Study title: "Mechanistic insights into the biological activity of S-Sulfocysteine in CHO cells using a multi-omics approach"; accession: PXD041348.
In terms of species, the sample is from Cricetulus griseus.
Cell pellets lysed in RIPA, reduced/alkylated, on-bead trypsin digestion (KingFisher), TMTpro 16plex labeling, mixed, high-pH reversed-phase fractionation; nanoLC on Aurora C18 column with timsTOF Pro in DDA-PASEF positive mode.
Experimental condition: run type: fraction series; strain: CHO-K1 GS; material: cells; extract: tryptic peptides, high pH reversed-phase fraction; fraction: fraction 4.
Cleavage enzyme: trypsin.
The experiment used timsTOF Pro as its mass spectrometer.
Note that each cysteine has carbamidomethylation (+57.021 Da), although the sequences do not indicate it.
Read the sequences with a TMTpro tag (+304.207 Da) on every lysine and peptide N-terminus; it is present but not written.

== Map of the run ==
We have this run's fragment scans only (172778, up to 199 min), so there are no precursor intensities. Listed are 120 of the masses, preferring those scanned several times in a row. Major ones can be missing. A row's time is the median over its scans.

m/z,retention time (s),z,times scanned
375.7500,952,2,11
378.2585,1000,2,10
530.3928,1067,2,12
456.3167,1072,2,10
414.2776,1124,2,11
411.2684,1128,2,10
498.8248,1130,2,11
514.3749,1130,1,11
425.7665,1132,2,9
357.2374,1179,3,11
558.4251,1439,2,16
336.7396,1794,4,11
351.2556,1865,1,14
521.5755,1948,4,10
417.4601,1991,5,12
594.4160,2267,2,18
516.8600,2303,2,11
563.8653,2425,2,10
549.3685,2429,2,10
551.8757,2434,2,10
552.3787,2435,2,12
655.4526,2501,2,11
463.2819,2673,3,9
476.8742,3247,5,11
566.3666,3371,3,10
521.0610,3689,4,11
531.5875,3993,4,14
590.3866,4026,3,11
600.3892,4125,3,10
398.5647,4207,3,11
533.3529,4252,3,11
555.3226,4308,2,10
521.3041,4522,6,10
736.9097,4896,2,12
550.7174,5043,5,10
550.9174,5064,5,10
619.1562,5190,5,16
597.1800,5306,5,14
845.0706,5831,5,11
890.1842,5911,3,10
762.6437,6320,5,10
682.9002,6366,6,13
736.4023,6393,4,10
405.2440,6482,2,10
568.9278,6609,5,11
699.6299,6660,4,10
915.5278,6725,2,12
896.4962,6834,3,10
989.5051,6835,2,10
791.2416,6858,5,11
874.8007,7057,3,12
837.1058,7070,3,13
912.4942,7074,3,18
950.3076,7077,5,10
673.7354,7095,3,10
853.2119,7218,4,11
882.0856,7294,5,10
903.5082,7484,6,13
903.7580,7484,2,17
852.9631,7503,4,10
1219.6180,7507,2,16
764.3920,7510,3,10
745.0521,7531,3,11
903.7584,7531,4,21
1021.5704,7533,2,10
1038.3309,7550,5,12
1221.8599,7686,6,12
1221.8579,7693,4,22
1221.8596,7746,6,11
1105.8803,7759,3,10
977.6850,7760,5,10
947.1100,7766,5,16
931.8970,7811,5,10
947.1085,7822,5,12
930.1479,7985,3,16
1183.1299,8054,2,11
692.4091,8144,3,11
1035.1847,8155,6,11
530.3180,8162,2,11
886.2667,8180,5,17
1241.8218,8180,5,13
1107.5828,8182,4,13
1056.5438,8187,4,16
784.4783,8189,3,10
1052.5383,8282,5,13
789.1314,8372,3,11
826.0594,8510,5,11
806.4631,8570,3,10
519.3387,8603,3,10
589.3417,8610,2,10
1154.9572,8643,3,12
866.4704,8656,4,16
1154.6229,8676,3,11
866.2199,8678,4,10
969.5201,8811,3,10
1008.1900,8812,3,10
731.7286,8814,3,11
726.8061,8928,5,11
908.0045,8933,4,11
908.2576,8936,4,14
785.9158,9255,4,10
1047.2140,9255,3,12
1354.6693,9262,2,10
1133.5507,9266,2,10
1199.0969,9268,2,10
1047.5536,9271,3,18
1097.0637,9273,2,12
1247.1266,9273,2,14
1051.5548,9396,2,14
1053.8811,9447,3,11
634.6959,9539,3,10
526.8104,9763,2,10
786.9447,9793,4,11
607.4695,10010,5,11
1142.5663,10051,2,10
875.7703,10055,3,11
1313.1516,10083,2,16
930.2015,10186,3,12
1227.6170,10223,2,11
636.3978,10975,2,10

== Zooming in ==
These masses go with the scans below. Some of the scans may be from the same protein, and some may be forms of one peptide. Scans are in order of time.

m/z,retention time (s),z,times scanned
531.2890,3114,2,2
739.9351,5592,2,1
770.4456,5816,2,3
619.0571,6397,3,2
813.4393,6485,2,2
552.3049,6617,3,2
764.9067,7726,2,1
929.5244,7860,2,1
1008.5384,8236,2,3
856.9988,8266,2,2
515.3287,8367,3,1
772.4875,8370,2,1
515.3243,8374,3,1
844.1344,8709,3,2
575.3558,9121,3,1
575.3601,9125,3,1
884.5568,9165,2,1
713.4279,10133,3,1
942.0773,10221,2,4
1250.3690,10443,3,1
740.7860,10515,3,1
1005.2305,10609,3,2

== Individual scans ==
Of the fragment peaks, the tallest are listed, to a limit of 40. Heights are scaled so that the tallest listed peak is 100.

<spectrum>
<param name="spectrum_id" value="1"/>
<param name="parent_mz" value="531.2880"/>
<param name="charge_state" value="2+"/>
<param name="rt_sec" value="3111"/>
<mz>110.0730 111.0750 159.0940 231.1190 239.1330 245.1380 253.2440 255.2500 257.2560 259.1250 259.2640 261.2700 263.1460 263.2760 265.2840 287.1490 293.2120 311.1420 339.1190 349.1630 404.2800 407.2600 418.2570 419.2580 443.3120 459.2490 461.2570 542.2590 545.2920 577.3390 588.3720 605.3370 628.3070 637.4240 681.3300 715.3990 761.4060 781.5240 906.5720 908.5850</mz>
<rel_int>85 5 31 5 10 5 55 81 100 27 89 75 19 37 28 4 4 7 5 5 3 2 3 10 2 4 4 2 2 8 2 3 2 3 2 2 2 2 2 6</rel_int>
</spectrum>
Top hit: unknown

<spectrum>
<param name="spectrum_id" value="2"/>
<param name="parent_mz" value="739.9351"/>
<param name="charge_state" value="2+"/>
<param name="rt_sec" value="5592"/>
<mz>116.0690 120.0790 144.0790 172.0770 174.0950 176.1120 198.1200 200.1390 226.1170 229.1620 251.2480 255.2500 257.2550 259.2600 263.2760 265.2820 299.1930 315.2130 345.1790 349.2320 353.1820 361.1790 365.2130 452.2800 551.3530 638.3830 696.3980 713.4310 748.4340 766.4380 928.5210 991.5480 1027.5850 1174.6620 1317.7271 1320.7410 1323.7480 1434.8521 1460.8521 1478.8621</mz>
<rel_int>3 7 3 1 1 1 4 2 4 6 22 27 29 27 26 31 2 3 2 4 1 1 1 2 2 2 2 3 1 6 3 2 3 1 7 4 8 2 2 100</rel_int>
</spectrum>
Top hit: FVSQPQVLTR
ID confidence: 90%
Identified fragments: 713.4310: y6, 928.5210: y8 +SQ, 1027.5850: y9 +V, 452.2800: b1 +F, 551.3530: b2 +V, 638.3830: b3 +S, 766.4380: b4 +Q, 991.5480: b6 +PQ, 696.3980: y6-17, 748.4340: b4-18, 1478.8621: precursor, 120.0790: immonium F

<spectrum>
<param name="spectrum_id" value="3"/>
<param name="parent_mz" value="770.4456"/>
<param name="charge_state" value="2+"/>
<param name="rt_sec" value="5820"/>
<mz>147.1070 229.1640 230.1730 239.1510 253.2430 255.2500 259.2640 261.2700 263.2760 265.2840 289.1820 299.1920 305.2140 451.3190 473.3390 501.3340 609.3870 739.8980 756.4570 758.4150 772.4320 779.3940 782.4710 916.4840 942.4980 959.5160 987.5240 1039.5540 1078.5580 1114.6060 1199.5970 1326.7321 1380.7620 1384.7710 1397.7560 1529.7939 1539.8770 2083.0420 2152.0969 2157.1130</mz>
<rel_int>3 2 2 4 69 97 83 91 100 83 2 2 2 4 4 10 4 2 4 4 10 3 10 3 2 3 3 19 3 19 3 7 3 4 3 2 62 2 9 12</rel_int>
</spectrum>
Top hit: PVPCPSFK
ID confidence: 50%
Also possible: another sequence or form (50%)
Identified fragments: 451.3190: y1 +K, 782.4710: y4 +PSF, 1039.5540: y6 +PC, 501.3340: b2 +PV, 758.4150: b4 +PC, 942.4980: b6 +PS, 473.3390: a2, 1539.8770: precursor, 305.2140: tag ion

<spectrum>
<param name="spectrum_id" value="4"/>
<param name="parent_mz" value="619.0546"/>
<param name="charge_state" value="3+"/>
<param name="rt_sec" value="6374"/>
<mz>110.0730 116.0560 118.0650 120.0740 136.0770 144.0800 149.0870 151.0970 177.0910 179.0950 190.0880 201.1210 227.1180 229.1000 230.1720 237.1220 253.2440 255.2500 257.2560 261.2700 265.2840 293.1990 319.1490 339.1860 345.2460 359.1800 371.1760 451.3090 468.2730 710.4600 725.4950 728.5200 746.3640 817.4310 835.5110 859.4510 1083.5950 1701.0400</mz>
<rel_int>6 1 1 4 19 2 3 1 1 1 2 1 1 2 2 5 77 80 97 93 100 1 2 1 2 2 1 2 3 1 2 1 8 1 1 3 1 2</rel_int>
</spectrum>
Top hit: YYDILKK
ID confidence: 40%
Also possible: YYDIIKK (40%); another sequence or form (20%)
The sequence fits with Ile and with Leu.
Identified fragments under the best match: 468.2730: b1 +Y, 746.3640: b3 +YD, 859.4510: b4 +I, 136.0770: immonium Y

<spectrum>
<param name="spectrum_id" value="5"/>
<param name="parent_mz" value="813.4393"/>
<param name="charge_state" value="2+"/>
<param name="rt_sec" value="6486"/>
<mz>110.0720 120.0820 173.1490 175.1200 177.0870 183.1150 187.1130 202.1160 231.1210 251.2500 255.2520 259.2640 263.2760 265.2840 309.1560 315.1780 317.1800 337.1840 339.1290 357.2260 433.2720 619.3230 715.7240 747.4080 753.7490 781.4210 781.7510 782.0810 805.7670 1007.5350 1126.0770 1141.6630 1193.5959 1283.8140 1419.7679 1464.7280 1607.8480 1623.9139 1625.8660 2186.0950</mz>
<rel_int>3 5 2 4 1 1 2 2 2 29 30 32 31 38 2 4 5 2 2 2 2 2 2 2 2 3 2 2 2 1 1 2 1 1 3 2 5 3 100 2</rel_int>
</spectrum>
Top hit: QWQLFGTQASR
ID confidence: 90%
Identified fragments: 175.1200: y1 +R, 619.3230: y6, 1007.5350: y9 +QLF, 1193.5959: y10 +W, 433.2720: b1 +Q, 747.4080: b3 +WQ, 315.1780: y3-18, 1625.8660: precursor, 120.0820: immonium F

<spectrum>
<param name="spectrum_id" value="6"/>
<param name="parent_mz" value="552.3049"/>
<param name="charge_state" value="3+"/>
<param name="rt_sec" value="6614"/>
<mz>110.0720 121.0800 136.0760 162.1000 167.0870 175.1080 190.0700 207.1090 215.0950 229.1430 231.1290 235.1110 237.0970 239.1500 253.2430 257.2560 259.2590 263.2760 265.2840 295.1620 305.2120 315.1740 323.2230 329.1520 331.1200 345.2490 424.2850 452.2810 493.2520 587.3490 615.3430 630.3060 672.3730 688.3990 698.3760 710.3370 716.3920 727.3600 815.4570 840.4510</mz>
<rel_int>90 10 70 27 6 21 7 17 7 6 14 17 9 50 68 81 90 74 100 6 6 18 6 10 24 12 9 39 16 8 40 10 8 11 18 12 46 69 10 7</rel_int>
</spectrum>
Top hit: FYTVIPHNFGR
ID confidence: 99%
Identified fragments: 493.2520: y4, 630.3060: y5 +H, 727.3600: y6 +P, 840.4510: y7 +I, 452.2810: b1 +F, 615.3430: b2 +Y, 716.3920: b3 +T, 815.4570: b4 +V, 710.3370: y6-17, 698.3760: b3-18, 424.2850: a1, 587.3490: a2, 688.3990: a3, 110.0720: immonium H, 136.0760: immonium Y, 305.2120: tag ion

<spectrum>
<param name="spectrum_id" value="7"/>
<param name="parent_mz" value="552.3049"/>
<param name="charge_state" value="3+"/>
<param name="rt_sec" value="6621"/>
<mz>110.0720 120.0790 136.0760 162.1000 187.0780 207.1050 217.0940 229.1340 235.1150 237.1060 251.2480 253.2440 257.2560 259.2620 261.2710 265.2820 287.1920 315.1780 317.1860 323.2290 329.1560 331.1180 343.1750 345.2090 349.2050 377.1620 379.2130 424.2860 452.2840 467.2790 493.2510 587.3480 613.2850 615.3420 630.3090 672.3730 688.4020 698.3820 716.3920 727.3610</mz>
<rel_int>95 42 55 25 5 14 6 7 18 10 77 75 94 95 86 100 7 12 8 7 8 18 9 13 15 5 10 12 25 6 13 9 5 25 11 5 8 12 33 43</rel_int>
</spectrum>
The same precursor as scan 6 and at about the same time. Shared peaks include that scan's b1, b2, b3, y4, y5 and y6.
Top hit: FYTVIPHNFGR
ID confidence: 99%
Identified fragments: 493.2510: y4, 630.3090: y5 +H, 727.3610: y6 +P, 452.2840: b1 +F, 615.3420: b2 +Y, 716.3920: b3 +T, 613.2850: y5-17, 698.3820: b3-18, 424.2860: a1, 587.3480: a2, 688.4020: a3, 110.0720: immonium H, 120.0790: immonium F, 136.0760: immonium Y

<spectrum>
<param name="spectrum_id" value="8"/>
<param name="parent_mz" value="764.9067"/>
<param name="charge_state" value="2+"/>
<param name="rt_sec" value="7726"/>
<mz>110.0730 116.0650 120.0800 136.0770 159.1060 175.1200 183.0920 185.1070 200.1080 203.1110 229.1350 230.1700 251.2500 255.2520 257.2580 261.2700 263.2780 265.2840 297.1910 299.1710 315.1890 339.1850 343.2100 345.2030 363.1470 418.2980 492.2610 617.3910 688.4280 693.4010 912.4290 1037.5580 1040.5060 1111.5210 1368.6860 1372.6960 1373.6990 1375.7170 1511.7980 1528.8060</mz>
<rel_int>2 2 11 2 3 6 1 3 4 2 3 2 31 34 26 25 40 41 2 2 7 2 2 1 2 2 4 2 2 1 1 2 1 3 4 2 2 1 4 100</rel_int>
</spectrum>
Top hit: LAQAFSDMVSR
ID confidence: 90%
Identified fragments: 175.1200: y1 +R, 492.2610: y4 +MVS, 912.4290: y8, 1111.5210: y10 +AQ, 418.2980: b1 +L, 617.3910: b3 +AQ, 688.4280: b4 +A, 1037.5580: b7 +FSD, 343.2100: y3-18, 1528.8060: precursor, 120.0800: immonium F

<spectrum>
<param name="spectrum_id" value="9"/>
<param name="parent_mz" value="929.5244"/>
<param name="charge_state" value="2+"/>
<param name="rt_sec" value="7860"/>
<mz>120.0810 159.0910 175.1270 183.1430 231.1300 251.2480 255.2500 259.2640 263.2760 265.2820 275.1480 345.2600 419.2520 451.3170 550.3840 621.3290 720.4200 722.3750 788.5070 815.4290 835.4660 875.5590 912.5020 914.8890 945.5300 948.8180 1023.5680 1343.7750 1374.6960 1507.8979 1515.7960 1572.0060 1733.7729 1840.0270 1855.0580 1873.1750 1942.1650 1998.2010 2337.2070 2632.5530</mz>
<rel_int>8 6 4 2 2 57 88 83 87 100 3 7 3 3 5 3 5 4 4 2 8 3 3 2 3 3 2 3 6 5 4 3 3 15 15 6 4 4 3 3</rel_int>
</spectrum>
Top hit: NAMTLMNLDVK
ID confidence: 90%
Identified fragments: 451.3170: y1 +K, 550.3840: y2 +V, 1023.5680: y6, 419.2520: b1 +N, 621.3290: b3 +AM, 722.3750: b4 +T, 835.4660: b5 +L

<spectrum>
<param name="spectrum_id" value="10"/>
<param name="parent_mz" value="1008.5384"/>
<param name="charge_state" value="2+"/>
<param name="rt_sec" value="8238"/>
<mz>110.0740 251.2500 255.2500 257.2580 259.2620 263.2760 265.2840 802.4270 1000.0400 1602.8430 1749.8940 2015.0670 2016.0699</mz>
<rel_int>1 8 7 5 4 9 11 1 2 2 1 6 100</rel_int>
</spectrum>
Top hit: SAISNLFGGEPLSYTR
ID confidence: 60%
Also possible: another sequence or form (40%)
Identified fragments: 1000.0400: precursor-17(2+), 2016.0699: precursor

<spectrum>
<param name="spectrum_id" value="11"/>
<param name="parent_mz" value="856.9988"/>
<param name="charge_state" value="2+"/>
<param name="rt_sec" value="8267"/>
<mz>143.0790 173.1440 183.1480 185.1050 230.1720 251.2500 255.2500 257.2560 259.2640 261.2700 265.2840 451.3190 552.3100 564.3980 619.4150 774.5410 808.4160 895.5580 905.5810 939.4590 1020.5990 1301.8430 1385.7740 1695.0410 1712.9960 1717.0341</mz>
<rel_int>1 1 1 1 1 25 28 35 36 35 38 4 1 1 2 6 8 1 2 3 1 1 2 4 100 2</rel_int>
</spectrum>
Top hit: GSMIDMPLLK
ID confidence: 90%
Identified fragments: 451.3190: y1 +K, 564.3980: y2 +L, 774.5410: y4 +PL, 905.5810: y5 +M, 1020.5990: y6 +D, 808.4160: b5, 939.4590: b6 +M, 552.3100: a3, 1712.9960: precursor

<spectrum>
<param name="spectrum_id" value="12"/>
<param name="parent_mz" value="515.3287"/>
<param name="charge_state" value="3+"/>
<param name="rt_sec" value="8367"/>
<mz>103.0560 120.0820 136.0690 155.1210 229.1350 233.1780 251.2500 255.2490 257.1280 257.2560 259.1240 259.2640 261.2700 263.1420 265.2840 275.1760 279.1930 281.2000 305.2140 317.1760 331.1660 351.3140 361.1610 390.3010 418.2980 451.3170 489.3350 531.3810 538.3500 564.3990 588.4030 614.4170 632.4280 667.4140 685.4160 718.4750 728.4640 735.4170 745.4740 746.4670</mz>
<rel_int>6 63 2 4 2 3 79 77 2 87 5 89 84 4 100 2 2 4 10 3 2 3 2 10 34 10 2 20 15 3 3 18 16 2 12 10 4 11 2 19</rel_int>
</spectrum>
Top hit: LITNIFSK
ID confidence: 99%
Identified fragments: 451.3170: y1 +K, 538.3500: y2 +S, 685.4160: y3 +F, 418.2980: b1 +L, 531.3810: b2 +I, 632.4280: b3 +T, 746.4670: b4 +N, 667.4140: y3-18, 614.4170: b3-18, 728.4640: b4-18, 390.3010: a1, 718.4750: a4, 120.0820: immonium F, 305.2140: tag ion

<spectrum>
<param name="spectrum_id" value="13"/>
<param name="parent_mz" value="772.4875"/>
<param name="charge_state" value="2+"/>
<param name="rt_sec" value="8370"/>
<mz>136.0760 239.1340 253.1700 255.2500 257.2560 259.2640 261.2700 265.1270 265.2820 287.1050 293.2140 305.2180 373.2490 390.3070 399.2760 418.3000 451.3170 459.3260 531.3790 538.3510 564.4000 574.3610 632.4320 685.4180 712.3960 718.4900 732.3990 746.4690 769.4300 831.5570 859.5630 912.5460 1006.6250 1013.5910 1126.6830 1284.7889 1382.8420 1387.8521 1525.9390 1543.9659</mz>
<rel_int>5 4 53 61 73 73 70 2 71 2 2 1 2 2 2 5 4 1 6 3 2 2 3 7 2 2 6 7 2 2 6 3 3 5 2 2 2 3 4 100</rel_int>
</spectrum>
The same neutral mass as scan 12, at another charge and at about the same time. Recurring here: that scan's b1, b2, b3, b4, y1, y2 and y3.
Top hit: LITNIFSK
ID confidence: 90%
Identified fragments: 451.3170: y1 +K, 538.3510: y2 +S, 685.4180: y3 +F, 912.5460: y5 +NI, 1013.5910: y6 +T, 1126.6830: y7 +I, 418.3000: b1 +L, 531.3790: b2 +I, 632.4320: b3 +T, 746.4690: b4 +N, 859.5630: b5 +I, 1006.6250: b6 +F, 390.3070: a1, 831.5570: a5, 1543.9659: precursor

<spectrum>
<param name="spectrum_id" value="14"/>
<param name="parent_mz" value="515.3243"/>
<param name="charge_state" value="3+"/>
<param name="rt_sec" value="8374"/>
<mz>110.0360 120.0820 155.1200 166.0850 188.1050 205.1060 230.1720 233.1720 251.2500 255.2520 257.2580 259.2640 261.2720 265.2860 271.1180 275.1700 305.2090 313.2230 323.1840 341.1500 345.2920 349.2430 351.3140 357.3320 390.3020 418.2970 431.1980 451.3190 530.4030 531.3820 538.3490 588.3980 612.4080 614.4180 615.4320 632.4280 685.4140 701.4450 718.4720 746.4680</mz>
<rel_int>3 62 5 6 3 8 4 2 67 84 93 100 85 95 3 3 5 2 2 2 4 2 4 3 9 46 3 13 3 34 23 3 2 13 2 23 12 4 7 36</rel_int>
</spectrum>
Same neutral mass as scan 13, in a different charge state and at about the same time. The peaks in common include scan 13's b1, b2, b3, b4, y1, y2 and y3.
Top hit: LITNIFSK
ID confidence: 99%
Identified fragments: 451.3190: y1 +K, 538.3490: y2 +S, 685.4140: y3 +F, 418.2970: b1 +L, 531.3820: b2 +I, 632.4280: b3 +T, 746.4680: b4 +N, 614.4180: b3-18, 390.3020: a1, 718.4720: a4, 120.0820: immonium F

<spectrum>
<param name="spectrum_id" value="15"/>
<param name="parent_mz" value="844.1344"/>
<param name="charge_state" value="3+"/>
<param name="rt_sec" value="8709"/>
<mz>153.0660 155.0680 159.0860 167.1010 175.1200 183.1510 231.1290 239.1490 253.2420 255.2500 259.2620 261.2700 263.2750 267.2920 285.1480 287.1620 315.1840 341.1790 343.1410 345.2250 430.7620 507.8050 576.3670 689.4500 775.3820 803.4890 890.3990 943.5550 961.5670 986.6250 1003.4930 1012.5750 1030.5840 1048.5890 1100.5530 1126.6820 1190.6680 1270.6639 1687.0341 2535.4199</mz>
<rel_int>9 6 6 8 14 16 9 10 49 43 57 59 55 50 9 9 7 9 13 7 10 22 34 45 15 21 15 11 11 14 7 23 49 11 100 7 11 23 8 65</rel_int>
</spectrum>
Top hit: VTAINGTSLVGLPLDACQAAVR
ID confidence: 99%
Identified fragments: 175.1200: y1 +R, 345.2250: y3 +AV, 775.3820: y7, 890.3990: y8 +D, 1003.4930: y9 +L, 1100.5530: y10 +P, 1270.6639: y12 +GL, 576.3670: b3 +VTA, 689.4500: b4 +I, 803.4890: b5 +N, 961.5670: b7 +GT, 1048.5890: b8 +S, 943.5550: b7-18, 1030.5840: b8-18

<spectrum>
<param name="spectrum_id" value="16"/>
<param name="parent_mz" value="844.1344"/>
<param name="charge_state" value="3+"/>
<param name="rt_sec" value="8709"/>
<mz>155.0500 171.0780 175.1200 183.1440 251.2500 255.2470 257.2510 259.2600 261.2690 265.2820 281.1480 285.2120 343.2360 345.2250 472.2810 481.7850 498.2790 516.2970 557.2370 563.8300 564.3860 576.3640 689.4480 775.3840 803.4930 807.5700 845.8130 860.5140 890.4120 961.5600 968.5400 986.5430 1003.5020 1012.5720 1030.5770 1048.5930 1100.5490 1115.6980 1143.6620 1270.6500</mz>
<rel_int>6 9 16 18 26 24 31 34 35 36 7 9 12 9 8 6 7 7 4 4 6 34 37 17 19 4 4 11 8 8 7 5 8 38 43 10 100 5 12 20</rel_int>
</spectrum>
Same precursor as scan 15 and at about the same time. The peaks in common include scan 15's b8, y1, y3, y7, y8, y9, y10 and y12.
Top hit: VTAINGTSLVGLPLDACQAAVR
ID confidence: 99%
Identified fragments: 175.1200: y1 +R, 345.2250: y3 +AV, 775.3840: y7, 890.4120: y8 +D, 1003.5020: y9 +L, 1100.5490: y10 +P, 1270.6500: y12 +GL, 576.3640: b3 +VTA, 689.4480: b4 +I, 803.4930: b5 +N, 860.5140: b6 +G, 961.5600: b7 +T, 1048.5930: b8 +S, 1030.5770: b8-18, 1143.6620: b9-18, 557.2370: PLDAC internal

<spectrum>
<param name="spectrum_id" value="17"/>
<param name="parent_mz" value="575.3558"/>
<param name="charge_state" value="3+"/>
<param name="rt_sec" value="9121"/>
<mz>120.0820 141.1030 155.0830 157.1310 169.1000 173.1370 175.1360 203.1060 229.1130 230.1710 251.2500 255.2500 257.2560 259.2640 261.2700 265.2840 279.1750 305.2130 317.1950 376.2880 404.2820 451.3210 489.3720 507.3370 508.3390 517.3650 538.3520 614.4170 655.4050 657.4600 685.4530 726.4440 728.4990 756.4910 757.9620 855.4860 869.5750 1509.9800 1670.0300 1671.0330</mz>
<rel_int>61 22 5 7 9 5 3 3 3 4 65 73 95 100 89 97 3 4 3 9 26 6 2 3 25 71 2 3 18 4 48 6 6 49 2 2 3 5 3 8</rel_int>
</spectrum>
Top hit: VIPAALEAFGK
ID confidence: 99%
Identified fragments: 451.3210: y1 +K, 508.3390: y2 +G, 655.4050: y3 +F, 726.4440: y4 +A, 855.4860: y5 +E, 404.2820: b1 +V, 517.3650: b2 +I, 614.4170: b3 +P, 685.4530: b4 +A, 756.4910: b5 +A, 869.5750: b6 +L, 376.2880: a1, 489.3720: a2, 657.4600: a4, 728.4990: a5, 120.0820: immonium F, 305.2130: tag ion

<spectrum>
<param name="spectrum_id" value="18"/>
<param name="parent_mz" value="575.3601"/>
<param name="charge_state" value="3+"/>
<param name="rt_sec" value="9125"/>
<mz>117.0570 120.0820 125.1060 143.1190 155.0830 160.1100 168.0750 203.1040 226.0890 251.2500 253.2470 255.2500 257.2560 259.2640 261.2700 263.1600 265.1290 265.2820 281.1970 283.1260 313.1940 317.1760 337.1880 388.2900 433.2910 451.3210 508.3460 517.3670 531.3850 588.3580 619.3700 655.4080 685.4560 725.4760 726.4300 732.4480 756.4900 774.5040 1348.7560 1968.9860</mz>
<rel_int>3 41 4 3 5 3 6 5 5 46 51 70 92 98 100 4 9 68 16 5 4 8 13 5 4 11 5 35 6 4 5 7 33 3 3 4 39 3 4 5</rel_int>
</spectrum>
Same precursor as scan 17 and at about the same time. Recurring here: that scan's b2, b4, b5, y1, y2 and y3.
Top hit: VIPAALEAFGK
ID confidence: 99%
Identified fragments: 451.3210: y1 +K, 508.3460: y2 +G, 655.4080: y3 +F, 517.3670: b2 +VI, 685.4560: b4 +PA, 756.4900: b5 +A, 120.0820: immonium F

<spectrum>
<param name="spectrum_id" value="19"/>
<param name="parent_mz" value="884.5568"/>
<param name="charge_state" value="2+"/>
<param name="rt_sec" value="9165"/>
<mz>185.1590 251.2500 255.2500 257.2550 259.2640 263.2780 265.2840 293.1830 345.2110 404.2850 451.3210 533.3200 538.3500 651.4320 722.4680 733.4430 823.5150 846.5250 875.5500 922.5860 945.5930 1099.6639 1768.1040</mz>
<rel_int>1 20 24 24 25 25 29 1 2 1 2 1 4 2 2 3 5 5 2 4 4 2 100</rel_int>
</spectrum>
Top hit: VESLLVTAISK
ID confidence: 90%
Identified fragments: 451.3210: y1 +K, 538.3500: y2 +S, 651.4320: y3 +I, 722.4680: y4 +A, 823.5150: y5 +T, 922.5860: y6 +V, 404.2850: b1 +V, 533.3200: b2 +E, 733.4430: b4 +SL, 846.5250: b5 +L, 945.5930: b6 +V, 1099.6639: b8-18, 875.5500: precursor-18(2+), 1768.1040: precursor

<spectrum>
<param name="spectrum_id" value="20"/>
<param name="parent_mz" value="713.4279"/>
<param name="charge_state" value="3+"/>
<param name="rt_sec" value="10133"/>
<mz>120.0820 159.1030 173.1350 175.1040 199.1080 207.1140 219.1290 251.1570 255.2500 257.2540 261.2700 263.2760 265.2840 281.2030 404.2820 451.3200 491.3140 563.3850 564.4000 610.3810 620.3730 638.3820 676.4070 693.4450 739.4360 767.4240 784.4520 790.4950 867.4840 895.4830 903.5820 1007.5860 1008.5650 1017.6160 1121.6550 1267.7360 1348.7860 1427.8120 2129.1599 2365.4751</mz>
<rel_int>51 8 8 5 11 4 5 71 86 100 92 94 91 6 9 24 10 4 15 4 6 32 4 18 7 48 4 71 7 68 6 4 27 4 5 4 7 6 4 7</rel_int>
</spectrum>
Top hit: VSFEQILNLPELK
ID confidence: 99%
Identified fragments: 451.3200: y1 +K, 564.4000: y2 +L, 693.4450: y3 +E, 790.4950: y4 +P, 903.5820: y5 +L, 1017.6160: y6 +N, 404.2820: b1 +V, 491.3140: b2 +S, 638.3820: b3 +F, 767.4240: b4 +E, 895.4830: b5 +Q, 1008.5650: b6 +I, 1121.6550: b7 +L, 1348.7860: b9 +NL, 620.3730: b3-18, 1427.8120: b10-18, 610.3810: a3, 867.4840: a5, 120.0820: immonium F

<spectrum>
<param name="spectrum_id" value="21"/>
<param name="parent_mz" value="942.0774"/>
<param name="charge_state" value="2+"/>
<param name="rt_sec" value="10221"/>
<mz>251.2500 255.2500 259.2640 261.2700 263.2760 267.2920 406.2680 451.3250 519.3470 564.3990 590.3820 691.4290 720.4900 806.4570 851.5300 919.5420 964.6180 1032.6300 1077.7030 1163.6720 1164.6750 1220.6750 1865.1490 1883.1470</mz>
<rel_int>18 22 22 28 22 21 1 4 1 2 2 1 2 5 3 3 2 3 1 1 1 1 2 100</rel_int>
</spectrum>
Top hit: TLATDILMGVLK
ID confidence: 90%
Identified fragments: 451.3250: y1 +K, 564.3990: y2 +L, 720.4900: y4 +GV, 851.5300: y5 +M, 964.6180: y6 +L, 1077.7030: y7 +I, 406.2680: b1 +T, 519.3470: b2 +L, 590.3820: b3 +A, 691.4290: b4 +T, 806.4570: b5 +D, 919.5420: b6 +I, 1032.6300: b7 +L, 1163.6720: b8 +M, 1220.6750: b9 +G, 1883.1470: precursor, 1164.6750: b8 M+1

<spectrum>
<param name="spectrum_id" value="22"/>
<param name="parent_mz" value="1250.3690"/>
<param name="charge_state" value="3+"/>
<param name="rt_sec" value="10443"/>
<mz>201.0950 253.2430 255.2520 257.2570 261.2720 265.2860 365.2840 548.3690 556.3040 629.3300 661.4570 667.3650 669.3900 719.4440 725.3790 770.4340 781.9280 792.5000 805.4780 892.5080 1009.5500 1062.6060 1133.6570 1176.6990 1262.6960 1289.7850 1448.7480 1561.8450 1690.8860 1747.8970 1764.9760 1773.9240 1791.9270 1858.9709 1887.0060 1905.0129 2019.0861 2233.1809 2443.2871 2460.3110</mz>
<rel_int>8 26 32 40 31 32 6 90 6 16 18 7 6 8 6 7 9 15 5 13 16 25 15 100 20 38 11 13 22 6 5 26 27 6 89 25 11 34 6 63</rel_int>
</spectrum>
Top hit: INSVSSGLAEADLETILQSQVLPSSLMLPK
ID confidence: 99%
Identified fragments: 548.3690: y2 +PK, 661.4570: y3 +L, 792.5000: y4 +M, 1176.6990: y8, 1289.7850: y9 +L, 805.4780: b5, 892.5080: b6 +S, 1062.6060: b8 +GL, 1133.6570: b9 +A, 1262.6960: b10 +E, 1448.7480: b12 +AD, 1561.8450: b13 +L, 1690.8860: b14 +E, 1791.9270: b15 +T, 1905.0129: b16 +I, 2233.1809: b19 +LQS, 2460.3110: b21 +QV, 1773.9240: b15-18, 1887.0060: b16-18, 2443.2871: b21-17, 629.3300: PSSLML internal

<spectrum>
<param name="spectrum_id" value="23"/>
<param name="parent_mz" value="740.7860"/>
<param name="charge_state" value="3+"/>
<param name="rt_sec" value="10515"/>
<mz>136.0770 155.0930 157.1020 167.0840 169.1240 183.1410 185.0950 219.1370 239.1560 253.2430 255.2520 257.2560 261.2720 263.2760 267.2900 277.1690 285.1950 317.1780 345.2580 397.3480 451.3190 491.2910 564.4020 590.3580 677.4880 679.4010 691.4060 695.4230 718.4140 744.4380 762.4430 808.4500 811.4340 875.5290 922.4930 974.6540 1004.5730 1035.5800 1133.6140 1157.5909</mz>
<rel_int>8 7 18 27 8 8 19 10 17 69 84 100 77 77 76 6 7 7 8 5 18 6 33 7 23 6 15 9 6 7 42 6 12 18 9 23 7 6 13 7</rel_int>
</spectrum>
Top hit: WVTALEEIPSLIIK
ID confidence: 99%
Identified fragments: 451.3190: y1 +K, 564.4020: y2 +I, 677.4880: y3 +I, 974.6540: y6 +PSL, 491.2910: b1 +W, 590.3580: b2 +V, 691.4060: b3 +T, 762.4430: b4 +A, 875.5290: b5 +L, 1004.5730: b6 +E, 1133.6140: b7 +E, 744.4380: b4-18

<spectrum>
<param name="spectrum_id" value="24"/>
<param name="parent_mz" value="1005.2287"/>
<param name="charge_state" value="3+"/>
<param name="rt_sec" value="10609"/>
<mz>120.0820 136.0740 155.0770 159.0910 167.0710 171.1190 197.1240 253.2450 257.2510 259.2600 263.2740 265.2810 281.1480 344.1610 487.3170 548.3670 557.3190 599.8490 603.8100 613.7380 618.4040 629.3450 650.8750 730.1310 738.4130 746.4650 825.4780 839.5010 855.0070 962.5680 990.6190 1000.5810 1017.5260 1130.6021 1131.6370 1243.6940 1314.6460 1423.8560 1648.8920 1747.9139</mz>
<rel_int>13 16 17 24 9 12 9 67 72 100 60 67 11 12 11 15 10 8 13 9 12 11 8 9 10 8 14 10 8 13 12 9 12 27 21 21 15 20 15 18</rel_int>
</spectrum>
Top hit: LEQPMNLIPFVETAMGLLNFK
ID confidence: 60%
Also possible: another sequence or form (40%)
Identified fragments: 1017.5260: b6, 1130.6021: b7 +L, 1243.6940: b8 +I, 120.0820: immonium F

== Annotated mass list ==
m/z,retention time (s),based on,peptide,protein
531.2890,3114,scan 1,unlabelled,-
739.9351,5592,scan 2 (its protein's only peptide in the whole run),FVSQPQVLTR,Syngr2 (rests on one peptide)
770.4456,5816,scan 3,PVPCPSFK (uncertain),"Parp3, if the peptide is right"
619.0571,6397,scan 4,YYDILKK (I or L uncertain),Dhx15
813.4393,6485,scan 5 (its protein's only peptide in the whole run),QWQLFGTQASR,Ccdc85b (rests on one peptide)
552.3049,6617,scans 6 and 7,FYTVIPHNFGR,Parp3
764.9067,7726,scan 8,LAQAFSDMVSR,TFRC
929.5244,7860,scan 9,NAMTLMNLDVK,Parp3
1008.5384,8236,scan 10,SAISNLFGGEPLSYTR (uncertain),"TFRC, if the peptide is right"
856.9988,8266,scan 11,GSMIDMPLLK,Clybl
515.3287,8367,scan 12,LITNIFSK,Parp3
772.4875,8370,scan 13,LITNIFSK,Parp3
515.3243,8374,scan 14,LITNIFSK,Parp3
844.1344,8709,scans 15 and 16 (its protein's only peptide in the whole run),VTAINGTSLVGLPLDACQAAVR,Apba3 (rests on one peptide)
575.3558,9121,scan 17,VIPAALEAFGK,Hdhd5
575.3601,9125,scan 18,VIPAALEAFGK,Hdhd5
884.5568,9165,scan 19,VESLLVTAISK,Dhx15
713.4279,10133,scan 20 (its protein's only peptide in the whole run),VSFEQILNLPELK,Cib1 (rests on one peptide)
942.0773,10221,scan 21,TLATDILMGVLK,Dhx15
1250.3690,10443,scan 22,INSVSSGLAEADLETILQSQVLPSSLMLPK,Clybl
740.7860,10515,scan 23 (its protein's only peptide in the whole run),WVTALEEIPSLIIK,Virma (rests on one peptide)
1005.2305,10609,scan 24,LEQPMNLIPFVETAMGLLNFK (uncertain),"Clybl, if the peptide is right"

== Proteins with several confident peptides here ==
- Scans 4, 19 and 21: 3 peptides of ATP-dependent RNA helicase DHX15 (Dhx15, A0A3L7INC4). These scans cover residues 127-133, 266-277 and 453-463 of its 795 residues.
- Scans 6, 7, 9, 12, 13 and 14: 3 peptides of Poly [ADP-ribose] polymerase (Parp3, G3H896). These scans cover residues 186-193, 198-208 and 251-261 of its 527 residues. Scan 3 may belong here too.
- Scans 11 and 22: 2 peptides of Citramalyl-CoA lyase, mitochondrial (Clybl, A0A8C2MKV0). These scans cover residues 106-135 and 314-323 of its 338 residues. Scan 24 may belong here too.